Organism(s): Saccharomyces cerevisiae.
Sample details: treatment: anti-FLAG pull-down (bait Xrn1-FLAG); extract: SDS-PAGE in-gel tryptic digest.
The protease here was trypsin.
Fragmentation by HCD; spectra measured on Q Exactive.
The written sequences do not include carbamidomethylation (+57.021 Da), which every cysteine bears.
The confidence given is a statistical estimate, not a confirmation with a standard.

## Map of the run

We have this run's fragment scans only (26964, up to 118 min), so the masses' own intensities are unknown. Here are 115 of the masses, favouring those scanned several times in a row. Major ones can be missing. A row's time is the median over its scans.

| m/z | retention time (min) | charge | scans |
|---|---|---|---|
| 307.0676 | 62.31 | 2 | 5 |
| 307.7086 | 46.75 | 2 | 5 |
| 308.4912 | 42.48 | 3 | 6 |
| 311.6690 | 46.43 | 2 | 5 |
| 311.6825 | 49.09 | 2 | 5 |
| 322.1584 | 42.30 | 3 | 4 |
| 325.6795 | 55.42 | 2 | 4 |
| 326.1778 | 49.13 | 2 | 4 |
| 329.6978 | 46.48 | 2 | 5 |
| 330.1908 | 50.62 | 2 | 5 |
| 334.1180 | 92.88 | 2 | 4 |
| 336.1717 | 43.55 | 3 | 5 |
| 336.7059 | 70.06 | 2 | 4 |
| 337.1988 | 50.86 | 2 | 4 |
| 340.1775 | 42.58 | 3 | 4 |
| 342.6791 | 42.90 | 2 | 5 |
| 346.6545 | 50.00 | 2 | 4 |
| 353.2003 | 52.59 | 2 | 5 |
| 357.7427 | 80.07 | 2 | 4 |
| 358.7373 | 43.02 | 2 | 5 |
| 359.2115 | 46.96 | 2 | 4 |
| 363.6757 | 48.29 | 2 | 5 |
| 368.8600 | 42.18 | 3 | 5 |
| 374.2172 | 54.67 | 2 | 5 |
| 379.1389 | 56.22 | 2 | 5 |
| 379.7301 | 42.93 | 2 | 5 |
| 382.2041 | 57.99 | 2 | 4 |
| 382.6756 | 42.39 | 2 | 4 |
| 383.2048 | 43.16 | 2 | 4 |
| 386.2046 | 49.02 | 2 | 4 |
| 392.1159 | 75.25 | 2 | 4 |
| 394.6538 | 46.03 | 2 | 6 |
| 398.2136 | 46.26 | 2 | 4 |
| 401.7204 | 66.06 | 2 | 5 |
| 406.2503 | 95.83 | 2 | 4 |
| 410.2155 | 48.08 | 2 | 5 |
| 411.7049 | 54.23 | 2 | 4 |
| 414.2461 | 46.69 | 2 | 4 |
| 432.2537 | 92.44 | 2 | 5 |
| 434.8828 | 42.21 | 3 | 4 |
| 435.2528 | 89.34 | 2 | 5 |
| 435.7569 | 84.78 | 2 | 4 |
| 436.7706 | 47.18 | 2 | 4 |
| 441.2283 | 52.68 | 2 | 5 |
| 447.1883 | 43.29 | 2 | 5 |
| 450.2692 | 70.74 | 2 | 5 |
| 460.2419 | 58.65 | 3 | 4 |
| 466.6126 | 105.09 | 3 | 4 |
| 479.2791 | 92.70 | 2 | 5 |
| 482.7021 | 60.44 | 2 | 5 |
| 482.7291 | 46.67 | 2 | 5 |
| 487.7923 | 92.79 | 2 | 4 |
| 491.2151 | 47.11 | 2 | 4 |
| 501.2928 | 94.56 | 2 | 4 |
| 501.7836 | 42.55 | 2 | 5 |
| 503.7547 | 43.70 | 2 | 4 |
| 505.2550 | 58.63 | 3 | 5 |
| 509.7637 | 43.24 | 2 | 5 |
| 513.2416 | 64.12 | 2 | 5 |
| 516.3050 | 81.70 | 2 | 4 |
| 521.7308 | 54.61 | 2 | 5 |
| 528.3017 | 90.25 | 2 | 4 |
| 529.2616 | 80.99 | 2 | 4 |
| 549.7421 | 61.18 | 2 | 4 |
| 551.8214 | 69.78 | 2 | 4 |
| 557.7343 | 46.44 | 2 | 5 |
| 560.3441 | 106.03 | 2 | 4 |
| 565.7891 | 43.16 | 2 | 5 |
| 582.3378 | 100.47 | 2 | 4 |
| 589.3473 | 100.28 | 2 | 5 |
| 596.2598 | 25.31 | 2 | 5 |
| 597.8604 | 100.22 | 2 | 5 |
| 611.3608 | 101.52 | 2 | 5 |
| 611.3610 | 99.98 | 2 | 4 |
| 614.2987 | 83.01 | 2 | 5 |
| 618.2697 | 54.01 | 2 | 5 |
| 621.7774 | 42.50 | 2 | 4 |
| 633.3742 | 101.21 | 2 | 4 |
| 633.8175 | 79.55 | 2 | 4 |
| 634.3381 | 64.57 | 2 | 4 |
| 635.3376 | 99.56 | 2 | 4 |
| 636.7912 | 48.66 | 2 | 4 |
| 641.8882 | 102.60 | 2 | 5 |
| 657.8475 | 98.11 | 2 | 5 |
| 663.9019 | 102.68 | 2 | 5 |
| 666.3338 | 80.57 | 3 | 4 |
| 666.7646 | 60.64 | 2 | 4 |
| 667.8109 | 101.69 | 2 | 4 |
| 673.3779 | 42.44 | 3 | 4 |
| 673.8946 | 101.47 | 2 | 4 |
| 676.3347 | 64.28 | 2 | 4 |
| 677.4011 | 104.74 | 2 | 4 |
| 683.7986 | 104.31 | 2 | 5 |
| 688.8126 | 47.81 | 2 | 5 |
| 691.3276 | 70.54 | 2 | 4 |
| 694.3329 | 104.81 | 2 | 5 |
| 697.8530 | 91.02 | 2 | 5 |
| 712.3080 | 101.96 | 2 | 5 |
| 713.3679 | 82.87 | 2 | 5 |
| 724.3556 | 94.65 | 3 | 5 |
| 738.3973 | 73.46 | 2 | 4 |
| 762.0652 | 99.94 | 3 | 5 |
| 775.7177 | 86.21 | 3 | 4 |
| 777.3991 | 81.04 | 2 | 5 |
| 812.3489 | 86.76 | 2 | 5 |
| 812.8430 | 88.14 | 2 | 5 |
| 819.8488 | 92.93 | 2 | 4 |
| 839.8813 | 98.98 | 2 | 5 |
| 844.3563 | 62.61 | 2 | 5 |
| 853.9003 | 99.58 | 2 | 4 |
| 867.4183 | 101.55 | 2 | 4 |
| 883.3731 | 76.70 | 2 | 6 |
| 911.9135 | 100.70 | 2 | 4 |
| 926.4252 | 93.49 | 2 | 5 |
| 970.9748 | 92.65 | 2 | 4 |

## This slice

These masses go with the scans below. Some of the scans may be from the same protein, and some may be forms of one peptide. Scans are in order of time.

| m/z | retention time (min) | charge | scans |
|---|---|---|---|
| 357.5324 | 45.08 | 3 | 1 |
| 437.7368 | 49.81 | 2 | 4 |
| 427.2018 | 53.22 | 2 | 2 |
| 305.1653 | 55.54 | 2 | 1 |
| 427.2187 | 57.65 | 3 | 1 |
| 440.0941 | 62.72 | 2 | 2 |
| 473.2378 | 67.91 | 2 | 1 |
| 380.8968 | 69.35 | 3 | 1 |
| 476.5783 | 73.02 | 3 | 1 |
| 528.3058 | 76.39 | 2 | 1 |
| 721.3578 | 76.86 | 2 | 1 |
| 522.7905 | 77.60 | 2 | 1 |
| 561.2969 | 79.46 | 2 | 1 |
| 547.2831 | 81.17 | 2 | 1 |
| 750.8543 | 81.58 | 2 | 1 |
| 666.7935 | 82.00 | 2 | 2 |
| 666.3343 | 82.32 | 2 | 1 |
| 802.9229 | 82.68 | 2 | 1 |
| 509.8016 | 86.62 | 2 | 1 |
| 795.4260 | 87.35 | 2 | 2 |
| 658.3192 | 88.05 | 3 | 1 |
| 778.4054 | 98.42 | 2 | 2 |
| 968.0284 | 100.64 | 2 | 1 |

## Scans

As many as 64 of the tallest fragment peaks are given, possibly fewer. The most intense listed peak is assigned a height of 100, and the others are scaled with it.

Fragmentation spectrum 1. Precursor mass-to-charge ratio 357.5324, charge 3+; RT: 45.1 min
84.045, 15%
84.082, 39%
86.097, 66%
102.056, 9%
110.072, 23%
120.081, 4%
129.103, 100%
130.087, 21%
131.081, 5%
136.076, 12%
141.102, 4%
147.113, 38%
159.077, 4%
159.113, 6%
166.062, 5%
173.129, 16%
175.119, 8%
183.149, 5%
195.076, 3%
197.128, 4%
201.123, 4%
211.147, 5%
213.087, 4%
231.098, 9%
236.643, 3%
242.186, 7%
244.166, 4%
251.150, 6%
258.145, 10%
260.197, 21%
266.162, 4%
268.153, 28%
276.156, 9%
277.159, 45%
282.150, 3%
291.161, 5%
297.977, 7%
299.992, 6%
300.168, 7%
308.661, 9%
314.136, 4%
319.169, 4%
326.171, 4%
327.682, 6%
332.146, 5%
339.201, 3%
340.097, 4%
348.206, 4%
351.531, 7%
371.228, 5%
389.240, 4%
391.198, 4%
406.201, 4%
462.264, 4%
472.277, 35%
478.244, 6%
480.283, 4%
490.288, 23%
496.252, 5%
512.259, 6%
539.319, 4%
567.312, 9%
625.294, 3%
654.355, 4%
First choice: HKESVTEIK
Conf.: almost certain
Peak assignments: imm. E-H2O at 84.05; imm. K-NH3 at 84.08; imm. L/I at 86.10; imm. E at 102.06; imm. H at 110.07; y1-H2O at 129.10; y1-NH3 at 130.09; y1 at 147.11; y4-H2O 2+ at 236.64; y2-H2O at 242.19; y2 at 260.20; b2 at 266.16; b5-H2O 2+ at 282.15; precursor-H2O 3+ at 351.53; y3-H2O at 371.23; y3 at 389.24; b7 2+ at 406.20; y4-H2O at 472.28; y4 at 490.29

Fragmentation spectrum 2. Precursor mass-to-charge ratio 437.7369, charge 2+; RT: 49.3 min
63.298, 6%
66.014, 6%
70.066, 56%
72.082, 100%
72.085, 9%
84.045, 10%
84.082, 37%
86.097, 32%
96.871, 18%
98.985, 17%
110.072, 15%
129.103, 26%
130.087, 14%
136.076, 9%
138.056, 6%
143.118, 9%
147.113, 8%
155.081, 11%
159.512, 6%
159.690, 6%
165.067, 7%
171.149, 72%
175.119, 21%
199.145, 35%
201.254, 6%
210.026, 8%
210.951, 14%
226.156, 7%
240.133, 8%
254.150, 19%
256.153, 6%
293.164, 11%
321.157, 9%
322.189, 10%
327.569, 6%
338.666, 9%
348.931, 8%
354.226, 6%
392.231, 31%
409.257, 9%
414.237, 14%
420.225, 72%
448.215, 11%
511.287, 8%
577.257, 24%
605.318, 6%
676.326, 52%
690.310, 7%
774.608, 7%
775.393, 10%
First choice: VVVEEGSR
Conf.: almost certain
Peak assignments: imm. V at 72.08; imm. E-H2O at 84.05; a2 at 171.15; y1 at 175.12; b2 at 199.15; y6 2+ at 338.67; y4 at 448.22; y5 at 577.26; y6 at 676.33; y7 at 775.39

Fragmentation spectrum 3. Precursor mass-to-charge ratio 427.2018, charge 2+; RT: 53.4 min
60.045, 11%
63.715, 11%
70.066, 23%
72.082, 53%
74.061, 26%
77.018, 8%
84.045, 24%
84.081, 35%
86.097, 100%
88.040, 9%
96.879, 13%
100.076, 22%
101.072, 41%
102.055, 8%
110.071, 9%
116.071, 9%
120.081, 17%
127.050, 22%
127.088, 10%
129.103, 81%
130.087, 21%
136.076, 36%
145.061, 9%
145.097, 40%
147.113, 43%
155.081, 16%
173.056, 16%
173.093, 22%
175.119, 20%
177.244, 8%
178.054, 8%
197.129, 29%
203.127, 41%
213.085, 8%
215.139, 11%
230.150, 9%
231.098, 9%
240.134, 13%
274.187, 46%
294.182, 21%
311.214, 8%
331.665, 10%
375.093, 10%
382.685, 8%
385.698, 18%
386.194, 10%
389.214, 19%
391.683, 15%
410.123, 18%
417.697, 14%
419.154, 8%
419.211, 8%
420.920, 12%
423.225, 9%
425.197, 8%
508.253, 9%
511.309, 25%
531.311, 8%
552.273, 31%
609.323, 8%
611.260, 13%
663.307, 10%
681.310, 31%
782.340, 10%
First choice: ATEEEFK
Conf.: almost certain
Peak assignments: imm. T at 74.06; imm. E-H2O at 84.05; imm. K-NH3 at 84.08; imm. E at 102.06; imm. F at 120.08; y1-H2O at 129.10; y1-NH3 at 130.09; a2 at 145.10; y1 at 147.11; b2-H2O at 155.08; b2 at 173.09; y2 at 294.18; y6 2+ at 391.68; y3 at 423.23; y4 at 552.27; y5 at 681.31

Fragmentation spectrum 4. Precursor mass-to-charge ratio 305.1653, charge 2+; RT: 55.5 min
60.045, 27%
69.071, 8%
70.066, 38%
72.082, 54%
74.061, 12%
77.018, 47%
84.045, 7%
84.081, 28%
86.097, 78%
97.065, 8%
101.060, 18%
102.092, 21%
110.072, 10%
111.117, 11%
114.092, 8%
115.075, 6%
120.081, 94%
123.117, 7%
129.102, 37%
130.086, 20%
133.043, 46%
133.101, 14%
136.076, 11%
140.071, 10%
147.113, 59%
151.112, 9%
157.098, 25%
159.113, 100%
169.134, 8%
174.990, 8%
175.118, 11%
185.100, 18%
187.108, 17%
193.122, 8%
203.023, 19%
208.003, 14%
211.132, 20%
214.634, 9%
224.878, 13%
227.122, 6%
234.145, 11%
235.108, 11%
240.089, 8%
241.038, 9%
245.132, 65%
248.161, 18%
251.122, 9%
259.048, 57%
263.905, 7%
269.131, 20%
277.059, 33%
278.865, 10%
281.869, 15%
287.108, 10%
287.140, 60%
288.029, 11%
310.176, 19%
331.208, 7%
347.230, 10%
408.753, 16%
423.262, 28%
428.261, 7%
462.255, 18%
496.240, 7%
First choice: unidentified

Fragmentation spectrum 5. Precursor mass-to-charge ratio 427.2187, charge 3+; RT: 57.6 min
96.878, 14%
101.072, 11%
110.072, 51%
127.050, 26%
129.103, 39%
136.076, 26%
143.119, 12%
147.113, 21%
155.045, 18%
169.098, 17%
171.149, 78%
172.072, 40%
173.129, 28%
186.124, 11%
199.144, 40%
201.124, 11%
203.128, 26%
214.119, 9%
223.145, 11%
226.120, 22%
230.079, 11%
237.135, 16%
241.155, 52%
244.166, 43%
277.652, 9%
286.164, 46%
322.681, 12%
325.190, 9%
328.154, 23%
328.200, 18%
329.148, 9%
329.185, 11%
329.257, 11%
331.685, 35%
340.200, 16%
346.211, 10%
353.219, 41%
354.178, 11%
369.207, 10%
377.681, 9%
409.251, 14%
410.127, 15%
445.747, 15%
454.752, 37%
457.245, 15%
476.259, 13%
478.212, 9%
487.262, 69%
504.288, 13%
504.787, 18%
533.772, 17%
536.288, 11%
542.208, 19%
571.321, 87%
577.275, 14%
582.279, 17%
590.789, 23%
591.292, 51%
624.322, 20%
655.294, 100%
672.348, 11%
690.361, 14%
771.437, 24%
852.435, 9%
First choice: VNDVDIHPTNR
Conf.: almost certain
Peak assignments: imm. H at 110.07; a2 at 186.12; b2 at 214.12; b3 at 329.15; y6 2+ at 369.21; y8 2+ at 476.26; y4 at 487.26; y9 2+ at 533.77; y10-NH3 2+ at 582.28; y10 2+ at 590.79; y5 at 624.32; y7 at 852.44

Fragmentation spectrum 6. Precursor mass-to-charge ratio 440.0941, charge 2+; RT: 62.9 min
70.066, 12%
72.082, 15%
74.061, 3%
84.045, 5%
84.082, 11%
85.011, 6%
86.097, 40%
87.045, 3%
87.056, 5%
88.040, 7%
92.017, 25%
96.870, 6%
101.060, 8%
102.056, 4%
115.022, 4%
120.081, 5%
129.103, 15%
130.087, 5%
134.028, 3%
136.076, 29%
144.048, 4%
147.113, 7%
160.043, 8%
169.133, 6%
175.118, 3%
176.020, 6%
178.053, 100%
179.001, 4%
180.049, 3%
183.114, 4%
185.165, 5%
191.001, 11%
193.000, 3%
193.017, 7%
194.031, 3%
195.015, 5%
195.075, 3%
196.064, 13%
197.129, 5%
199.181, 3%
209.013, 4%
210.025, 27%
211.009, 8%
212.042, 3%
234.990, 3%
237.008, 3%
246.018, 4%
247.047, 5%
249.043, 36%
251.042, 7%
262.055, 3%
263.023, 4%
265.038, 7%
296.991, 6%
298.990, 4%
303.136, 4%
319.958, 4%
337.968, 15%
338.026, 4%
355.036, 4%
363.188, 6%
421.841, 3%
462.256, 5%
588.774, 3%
First choice: none found

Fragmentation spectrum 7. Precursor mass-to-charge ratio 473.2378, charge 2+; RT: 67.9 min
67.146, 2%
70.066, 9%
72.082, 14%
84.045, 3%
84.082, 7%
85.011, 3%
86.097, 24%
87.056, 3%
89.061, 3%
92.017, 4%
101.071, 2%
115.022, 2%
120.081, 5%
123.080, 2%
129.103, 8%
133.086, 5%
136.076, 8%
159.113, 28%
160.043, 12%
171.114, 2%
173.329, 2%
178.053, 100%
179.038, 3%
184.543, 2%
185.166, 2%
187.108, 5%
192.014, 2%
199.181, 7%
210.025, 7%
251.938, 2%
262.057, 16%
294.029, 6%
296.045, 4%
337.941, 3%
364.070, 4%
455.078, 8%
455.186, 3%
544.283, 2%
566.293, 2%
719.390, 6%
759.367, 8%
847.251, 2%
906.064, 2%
First choice: SVNTYSFK
Conf.: highly likely
Peak assignments: imm. V at 72.08; imm. K-NH3 at 84.08; imm. N at 87.06; imm. F at 120.08; y1-H2O at 129.10; imm. Y at 136.08; a2 at 159.11; b2 at 187.11; y4 at 544.28; y6 at 759.37

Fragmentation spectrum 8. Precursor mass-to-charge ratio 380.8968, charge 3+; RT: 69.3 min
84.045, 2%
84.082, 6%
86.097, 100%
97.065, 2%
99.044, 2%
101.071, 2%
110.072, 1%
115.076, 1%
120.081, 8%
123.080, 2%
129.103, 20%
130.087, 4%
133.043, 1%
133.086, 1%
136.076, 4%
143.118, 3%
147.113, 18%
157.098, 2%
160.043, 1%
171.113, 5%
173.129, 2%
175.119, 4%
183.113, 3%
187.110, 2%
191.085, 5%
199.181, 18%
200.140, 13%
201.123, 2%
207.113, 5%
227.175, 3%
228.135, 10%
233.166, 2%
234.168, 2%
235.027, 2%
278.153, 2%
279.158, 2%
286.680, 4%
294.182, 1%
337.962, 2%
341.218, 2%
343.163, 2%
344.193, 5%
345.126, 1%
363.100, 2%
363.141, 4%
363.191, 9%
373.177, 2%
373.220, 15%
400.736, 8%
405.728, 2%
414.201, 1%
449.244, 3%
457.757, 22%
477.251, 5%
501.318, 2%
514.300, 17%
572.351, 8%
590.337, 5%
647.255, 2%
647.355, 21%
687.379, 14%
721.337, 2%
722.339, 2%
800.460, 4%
First choice: LLNLDAKPTR
Conf.: almost certain
Peak assignments: imm. K-NH3 at 84.08; imm. L/I at 86.10; y1 at 175.12; a2 at 199.18; internal-AK at 200.14; b2 at 227.18; internal-LN at 228.14; y5 2+ at 286.68; b3 at 341.22; internal-NLD at 343.16; y6 2+ at 344.19; y3 at 373.22; y7 2+ at 400.74; internal-NLDA at 414.20; y8-NH3 2+ at 449.24; y8 2+ at 457.76; y4 at 501.32; y9 2+ at 514.30; y5 at 572.35; y6 at 687.38; y7 at 800.46

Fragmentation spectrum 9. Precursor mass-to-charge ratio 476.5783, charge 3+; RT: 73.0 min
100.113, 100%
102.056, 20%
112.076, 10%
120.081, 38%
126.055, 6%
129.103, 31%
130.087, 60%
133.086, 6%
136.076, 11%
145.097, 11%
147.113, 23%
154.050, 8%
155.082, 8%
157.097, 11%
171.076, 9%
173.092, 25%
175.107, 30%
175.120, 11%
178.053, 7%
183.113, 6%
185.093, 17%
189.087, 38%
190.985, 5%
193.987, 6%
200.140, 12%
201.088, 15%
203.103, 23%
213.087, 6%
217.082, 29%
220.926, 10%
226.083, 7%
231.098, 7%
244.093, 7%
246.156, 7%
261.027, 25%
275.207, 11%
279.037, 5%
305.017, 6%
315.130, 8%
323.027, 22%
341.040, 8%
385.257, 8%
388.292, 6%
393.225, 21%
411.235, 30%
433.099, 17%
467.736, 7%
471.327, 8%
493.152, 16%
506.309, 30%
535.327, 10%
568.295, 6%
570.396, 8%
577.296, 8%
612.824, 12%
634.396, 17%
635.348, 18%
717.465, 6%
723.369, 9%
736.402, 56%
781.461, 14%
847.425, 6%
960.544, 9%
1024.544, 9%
First choice: no confident match
Part of the spectrum fits: TTAENEFVM(ox)LKK, 3+, precursor 476.25. Ions: y1 at 147.11; b2 at 203.10; y2 at 275.21; y3 at 388.29; y4 at 535.33; y5 at 634.40; y6 at 781.46; y8 at 1024.54

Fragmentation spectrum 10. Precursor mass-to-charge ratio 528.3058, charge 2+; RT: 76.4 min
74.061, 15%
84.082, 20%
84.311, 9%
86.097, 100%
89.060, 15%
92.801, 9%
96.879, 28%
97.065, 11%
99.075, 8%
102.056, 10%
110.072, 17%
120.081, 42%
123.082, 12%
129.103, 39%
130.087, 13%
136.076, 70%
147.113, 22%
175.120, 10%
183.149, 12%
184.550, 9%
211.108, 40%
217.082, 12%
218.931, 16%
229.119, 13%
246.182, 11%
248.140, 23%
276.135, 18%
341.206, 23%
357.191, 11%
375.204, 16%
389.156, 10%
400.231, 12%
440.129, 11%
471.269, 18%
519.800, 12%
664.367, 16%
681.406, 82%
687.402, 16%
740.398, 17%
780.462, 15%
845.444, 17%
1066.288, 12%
First choice: QFVPIAPQR
Conf.: almost certain
Peak assignments: imm. L/I at 86.10; imm. F at 120.08; y1 at 175.12; a2 at 248.14; b2 at 276.14; y6 2+ at 341.21; b3-H2O at 357.19; b3 at 375.20; y3 at 400.23; y4 at 471.27; y6 at 681.41

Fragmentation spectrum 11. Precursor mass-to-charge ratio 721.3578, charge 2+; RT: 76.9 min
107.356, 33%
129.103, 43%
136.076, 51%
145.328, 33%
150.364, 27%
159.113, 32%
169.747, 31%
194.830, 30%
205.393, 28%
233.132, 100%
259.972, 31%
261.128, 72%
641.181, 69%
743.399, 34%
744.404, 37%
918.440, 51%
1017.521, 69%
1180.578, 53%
First choice: M(ox)IYVDNSEINVK selected as M+1
Conf.: highly likely
Peak assignments: y1-H2O at 129.10; imm. Y at 136.08; a2 at 233.13; b2 at 261.13; y8 at 918.44; y9 at 1017.52; y10 at 1180.58

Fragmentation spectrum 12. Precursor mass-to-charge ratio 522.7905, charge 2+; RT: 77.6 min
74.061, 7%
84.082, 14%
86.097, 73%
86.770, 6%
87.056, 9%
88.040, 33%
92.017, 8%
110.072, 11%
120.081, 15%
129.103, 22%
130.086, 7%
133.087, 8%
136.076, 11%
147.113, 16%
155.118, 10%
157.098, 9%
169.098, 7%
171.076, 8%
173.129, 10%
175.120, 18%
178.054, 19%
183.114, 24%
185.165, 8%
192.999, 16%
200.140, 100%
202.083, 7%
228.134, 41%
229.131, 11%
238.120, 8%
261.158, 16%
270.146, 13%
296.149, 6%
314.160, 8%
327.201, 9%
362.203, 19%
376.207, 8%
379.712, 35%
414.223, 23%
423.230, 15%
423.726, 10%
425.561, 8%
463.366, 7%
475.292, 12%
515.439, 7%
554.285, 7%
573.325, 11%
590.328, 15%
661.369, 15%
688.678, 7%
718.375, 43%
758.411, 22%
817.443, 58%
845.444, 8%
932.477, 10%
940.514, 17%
First choice: NLVNEITNK
Conf.: almost certain
Peak assignments: imm. T at 74.06; imm. K-NH3 at 84.08; imm. L/I at 86.10; a1 at 87.06; y1-H2O at 129.10; y1-NH3 at 130.09; y1 at 147.11; a2 at 200.14; b2 at 228.13; y2 at 261.16; b3 at 327.20; y3 at 362.20; b4-H2O at 423.23; y4 at 475.29; y6 at 718.38; y7 at 817.44

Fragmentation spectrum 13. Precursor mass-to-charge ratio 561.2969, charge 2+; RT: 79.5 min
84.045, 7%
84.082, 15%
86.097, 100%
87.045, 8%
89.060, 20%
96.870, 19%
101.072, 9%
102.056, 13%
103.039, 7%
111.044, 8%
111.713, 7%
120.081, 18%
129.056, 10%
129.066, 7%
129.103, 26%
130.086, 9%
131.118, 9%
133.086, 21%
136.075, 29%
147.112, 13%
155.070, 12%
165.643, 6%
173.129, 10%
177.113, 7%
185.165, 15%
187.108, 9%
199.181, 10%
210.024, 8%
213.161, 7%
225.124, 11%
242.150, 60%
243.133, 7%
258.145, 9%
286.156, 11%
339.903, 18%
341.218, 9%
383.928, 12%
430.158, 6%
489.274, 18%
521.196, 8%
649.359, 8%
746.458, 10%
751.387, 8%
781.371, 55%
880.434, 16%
First choice: LQVPFESSSK
Conf.: about even
Peak assignments: imm. E-H2O at 84.05; imm. K-NH3 at 84.08; imm. L/I at 86.10; imm. Q at 101.07; imm. E at 102.06; imm. F at 120.08; y1-H2O at 129.10; y1-NH3 at 130.09; y1 at 147.11; b2-NH3 at 225.12; b2 at 242.15; b3 at 341.22; y7 at 781.37; y8 at 880.43

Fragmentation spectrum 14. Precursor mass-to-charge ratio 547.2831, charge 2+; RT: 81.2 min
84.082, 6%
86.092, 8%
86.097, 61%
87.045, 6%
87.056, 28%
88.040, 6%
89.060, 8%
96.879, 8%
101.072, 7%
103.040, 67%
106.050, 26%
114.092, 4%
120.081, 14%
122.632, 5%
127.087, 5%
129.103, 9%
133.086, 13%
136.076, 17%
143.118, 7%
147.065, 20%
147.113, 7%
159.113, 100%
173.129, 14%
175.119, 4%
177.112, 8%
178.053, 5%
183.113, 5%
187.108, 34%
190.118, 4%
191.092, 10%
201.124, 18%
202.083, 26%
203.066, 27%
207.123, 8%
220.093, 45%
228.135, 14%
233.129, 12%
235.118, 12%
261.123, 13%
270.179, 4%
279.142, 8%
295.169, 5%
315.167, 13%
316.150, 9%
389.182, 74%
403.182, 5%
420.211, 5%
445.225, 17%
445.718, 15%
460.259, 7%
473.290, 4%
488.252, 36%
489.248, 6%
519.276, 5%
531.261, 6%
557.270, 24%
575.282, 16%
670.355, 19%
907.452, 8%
First choice: SVEKVEM(ox)AGK
Conf.: less likely
Close rivals: SNSRRGGFGR (less likely)
Peak assignments under the best match: imm. K-NH3 at 84.08; y1-H2O at 129.10; y1 at 147.11; a2 at 159.11; b2 at 187.11; b3 at 316.15; y8-H2O 2+ at 445.23; b8 2+ at 445.72; y8 at 907.45

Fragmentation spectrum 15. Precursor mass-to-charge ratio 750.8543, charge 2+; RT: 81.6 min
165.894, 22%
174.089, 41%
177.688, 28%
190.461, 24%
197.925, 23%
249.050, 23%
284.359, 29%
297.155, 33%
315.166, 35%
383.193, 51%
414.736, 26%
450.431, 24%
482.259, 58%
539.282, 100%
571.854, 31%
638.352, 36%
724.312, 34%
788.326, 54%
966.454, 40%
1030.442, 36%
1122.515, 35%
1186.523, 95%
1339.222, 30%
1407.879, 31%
First choice: NSIGVELSSEYM(ox)R
Conf.: highly likely
Peak assignments: a2 at 174.09; b3-H2O at 297.16; b3 at 315.17; y6 at 788.33; y8-CH4SO at 966.45; y8 at 1030.44; y10 at 1186.52

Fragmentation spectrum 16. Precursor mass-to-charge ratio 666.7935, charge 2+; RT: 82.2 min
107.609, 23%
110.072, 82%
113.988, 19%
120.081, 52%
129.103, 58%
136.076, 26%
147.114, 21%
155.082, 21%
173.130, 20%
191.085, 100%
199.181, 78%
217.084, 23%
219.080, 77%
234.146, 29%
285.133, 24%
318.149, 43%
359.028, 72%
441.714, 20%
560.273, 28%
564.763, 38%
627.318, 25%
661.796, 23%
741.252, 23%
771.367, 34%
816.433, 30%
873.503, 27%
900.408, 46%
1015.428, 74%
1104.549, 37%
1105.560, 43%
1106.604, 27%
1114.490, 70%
First choice: M(ox)AVDESFFNEK
Conf.: almost certain
Peak assignments: imm. F at 120.08; y1-H2O at 129.10; y1 at 147.11; b2-CH4SO at 155.08; a2 at 191.09; b2 at 219.08; b3 at 318.15; y6 at 771.37; y7 at 900.41; y8 at 1015.43; y9 at 1114.49

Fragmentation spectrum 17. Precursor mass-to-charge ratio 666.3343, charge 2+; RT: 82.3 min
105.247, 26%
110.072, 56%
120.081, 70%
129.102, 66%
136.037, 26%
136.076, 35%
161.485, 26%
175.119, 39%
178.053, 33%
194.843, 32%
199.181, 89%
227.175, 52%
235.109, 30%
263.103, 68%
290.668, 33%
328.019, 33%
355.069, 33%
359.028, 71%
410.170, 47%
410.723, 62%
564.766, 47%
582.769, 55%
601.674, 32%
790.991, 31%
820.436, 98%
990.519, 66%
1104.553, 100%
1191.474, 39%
First choice: DFFTPPSVQHR selected as M+1
Conf.: more likely than not
Peak assignments: imm. H at 110.07; imm. F at 120.08; y1 at 175.12; a2 at 235.11; b2 at 263.10; b3 at 410.17; y7 2+ at 410.72; y7 at 820.44

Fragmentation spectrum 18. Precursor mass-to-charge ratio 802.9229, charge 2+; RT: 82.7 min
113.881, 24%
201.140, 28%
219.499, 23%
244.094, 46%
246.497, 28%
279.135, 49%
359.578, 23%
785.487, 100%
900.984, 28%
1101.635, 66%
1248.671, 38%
First choice: NEIM(ox)TSQPSLTLVR
Conf.: highly likely
Peak assignments: b2 at 244.09; y7 at 785.49; y10 at 1101.64; y11 at 1248.67

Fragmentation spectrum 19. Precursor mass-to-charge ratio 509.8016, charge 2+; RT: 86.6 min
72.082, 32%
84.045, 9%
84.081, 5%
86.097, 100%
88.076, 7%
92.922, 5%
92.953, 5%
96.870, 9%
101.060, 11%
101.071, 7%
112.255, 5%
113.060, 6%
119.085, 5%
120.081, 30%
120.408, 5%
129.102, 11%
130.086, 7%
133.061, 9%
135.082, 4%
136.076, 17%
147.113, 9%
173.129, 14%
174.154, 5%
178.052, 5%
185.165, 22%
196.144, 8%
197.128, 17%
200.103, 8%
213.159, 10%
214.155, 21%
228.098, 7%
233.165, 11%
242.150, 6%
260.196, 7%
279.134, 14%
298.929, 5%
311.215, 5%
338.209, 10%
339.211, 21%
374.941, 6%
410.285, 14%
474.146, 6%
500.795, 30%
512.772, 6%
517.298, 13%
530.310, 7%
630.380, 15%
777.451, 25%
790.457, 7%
First choice: QIFIEQLK
Conf.: almost certain
Peak assignments: imm. E-H2O at 84.05; imm. K-NH3 at 84.08; imm. L/I at 86.10; a1 at 101.07; imm. F at 120.08; y1-H2O at 129.10; y1-NH3 at 130.09; y1 at 147.11; a2 at 214.16; b2 at 242.15; y2 at 260.20; precursor-H2O 2+ at 500.80; y4 at 517.30; y5 at 630.38; y6 at 777.45

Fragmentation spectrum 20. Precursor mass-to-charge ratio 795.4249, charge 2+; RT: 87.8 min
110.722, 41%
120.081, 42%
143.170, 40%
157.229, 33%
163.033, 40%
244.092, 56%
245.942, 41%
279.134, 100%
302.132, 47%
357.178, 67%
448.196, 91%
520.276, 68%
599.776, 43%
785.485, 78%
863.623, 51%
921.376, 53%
First choice: NEIMTSQPSLTLVR selected as M+1
Conf.: about even
Peak assignments: b2 at 244.09; b3 at 357.18; y7 at 785.49

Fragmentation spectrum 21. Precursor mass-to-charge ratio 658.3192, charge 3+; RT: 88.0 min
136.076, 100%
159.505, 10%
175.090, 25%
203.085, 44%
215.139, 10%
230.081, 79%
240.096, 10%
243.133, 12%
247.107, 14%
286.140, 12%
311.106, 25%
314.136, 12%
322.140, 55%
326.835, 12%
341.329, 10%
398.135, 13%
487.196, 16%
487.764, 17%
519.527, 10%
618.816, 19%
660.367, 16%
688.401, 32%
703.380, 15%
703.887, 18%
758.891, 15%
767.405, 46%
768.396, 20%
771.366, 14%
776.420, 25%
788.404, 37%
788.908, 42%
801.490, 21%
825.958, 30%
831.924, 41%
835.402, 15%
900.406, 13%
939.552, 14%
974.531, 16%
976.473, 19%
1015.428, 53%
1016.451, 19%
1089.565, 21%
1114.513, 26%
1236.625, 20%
First choice: YM(ox)SPELFDSNLDIKER
Conf.: highly likely
Peak assignments: imm. Y at 136.08; b2-CH4SO at 247.11; b2 at 311.11; internal-SPE at 314.14; b3 at 398.14; y8 2+ at 487.76; y10 2+ at 618.82; y5 at 660.37; y13 2+ at 788.40; y13 2+ iso1 at 788.91; y14 2+ at 831.92; b14 2+ at 835.40; y8 at 974.53; y9 at 1089.57; y10 at 1236.63

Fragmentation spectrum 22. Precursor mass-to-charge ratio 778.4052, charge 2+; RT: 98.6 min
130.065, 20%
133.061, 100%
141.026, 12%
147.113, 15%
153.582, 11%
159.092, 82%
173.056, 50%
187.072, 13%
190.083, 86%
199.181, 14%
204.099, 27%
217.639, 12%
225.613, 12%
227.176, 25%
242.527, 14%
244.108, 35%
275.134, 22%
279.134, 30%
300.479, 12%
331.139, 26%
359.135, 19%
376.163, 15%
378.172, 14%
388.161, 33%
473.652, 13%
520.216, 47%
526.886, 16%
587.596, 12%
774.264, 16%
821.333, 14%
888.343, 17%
First choice: unidentified

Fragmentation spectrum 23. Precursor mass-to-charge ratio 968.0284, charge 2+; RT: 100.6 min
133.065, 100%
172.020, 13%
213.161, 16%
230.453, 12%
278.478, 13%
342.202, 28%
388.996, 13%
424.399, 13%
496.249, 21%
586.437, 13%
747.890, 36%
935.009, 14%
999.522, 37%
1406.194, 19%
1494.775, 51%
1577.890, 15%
First choice: LVEVPQGVNPPSPLDAFR
Conf.: about even
Peak assignments: b2 at 213.16; b3 at 342.20; internal-PQGVN at 496.25; y14 2+ at 747.89; y9 at 999.52; y14 at 1494.78

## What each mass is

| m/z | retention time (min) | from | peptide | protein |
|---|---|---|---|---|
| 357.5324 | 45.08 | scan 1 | HKESVTEIK | CHO2 |
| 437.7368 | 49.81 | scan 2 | VVVEEGSR | TCB1 |
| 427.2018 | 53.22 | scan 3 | ATEEEFK | RPG1 |
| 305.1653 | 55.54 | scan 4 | unknown | - |
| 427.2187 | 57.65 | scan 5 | VNDVDIHPTNR | MAK11 |
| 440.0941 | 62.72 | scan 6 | unknown | - |
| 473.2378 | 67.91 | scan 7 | SVNTYSFK | LHS1 |
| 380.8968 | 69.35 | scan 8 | LLNLDAKPTR | RPG1 |
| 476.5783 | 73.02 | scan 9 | unknown | - |
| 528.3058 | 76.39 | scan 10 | QFVPIAPQR | RKR1 |
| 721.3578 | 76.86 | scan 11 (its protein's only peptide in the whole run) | M(ox)IYVDNSEINVK selected as M+1 | UME1 (rests on one peptide) |
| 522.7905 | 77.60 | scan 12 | NLVNEITNK | LOS1 |
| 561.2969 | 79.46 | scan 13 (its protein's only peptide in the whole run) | LQVPFESSSK (uncertain) | TRS130, if the peptide is right (rests on one peptide) |
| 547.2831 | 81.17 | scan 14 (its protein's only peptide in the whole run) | SVEKVEM(ox)AGK (only a guess) | Uncharacterized protein (A6ZL21), if the peptide is right (rests on one peptide) |
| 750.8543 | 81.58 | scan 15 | NSIGVELSSEYM(ox)R | CHO2 |
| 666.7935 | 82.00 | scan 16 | M(ox)AVDESFFNEK | POL5 |
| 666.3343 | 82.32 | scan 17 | DFFTPPSVQHR selected as M+1 (uncertain) | KSP1, if the peptide is right |
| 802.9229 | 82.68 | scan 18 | NEIM(ox)TSQPSLTLVR | LOS1 |
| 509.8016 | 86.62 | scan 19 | QIFIEQLK | RKR1 |
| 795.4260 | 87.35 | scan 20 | NEIMTSQPSLTLVR selected as M+1 (uncertain) | LOS1, if the peptide is right |
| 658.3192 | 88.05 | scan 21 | YM(ox)SPELFDSNLDIKER | KSP1 |
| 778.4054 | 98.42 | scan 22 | unknown | - |
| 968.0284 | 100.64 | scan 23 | LVEVPQGVNPPSPLDAFR (uncertain) | NOT3, if the peptide is right |

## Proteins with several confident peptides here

- Scans 1 and 15: 2 peptides of Phosphatidylethanolamine N-methyltransferase (CHO2, P05374). These scans cover residues 729-737 and 833-845 of its 869 residues.
- Scans 3 and 8: 2 peptides of Eukaryotic translation initiation factor 3 subunit A (RPG1, P38249). These scans cover residues 316-322 and 354-363 of its 964 residues.
- Scans 10 and 19: 2 peptides of E3 ubiquitin-protein ligase listerin (RKR1, Q04781). These scans cover residues 1015-1023 and 1288-1295 of its 1562 residues.
- Scans 12 and 18: 2 peptides of Exportin-T (LOS1, P33418). These scans cover residues 513-526 and 626-634 of its 1100 residues. Scan 20 may belong here too.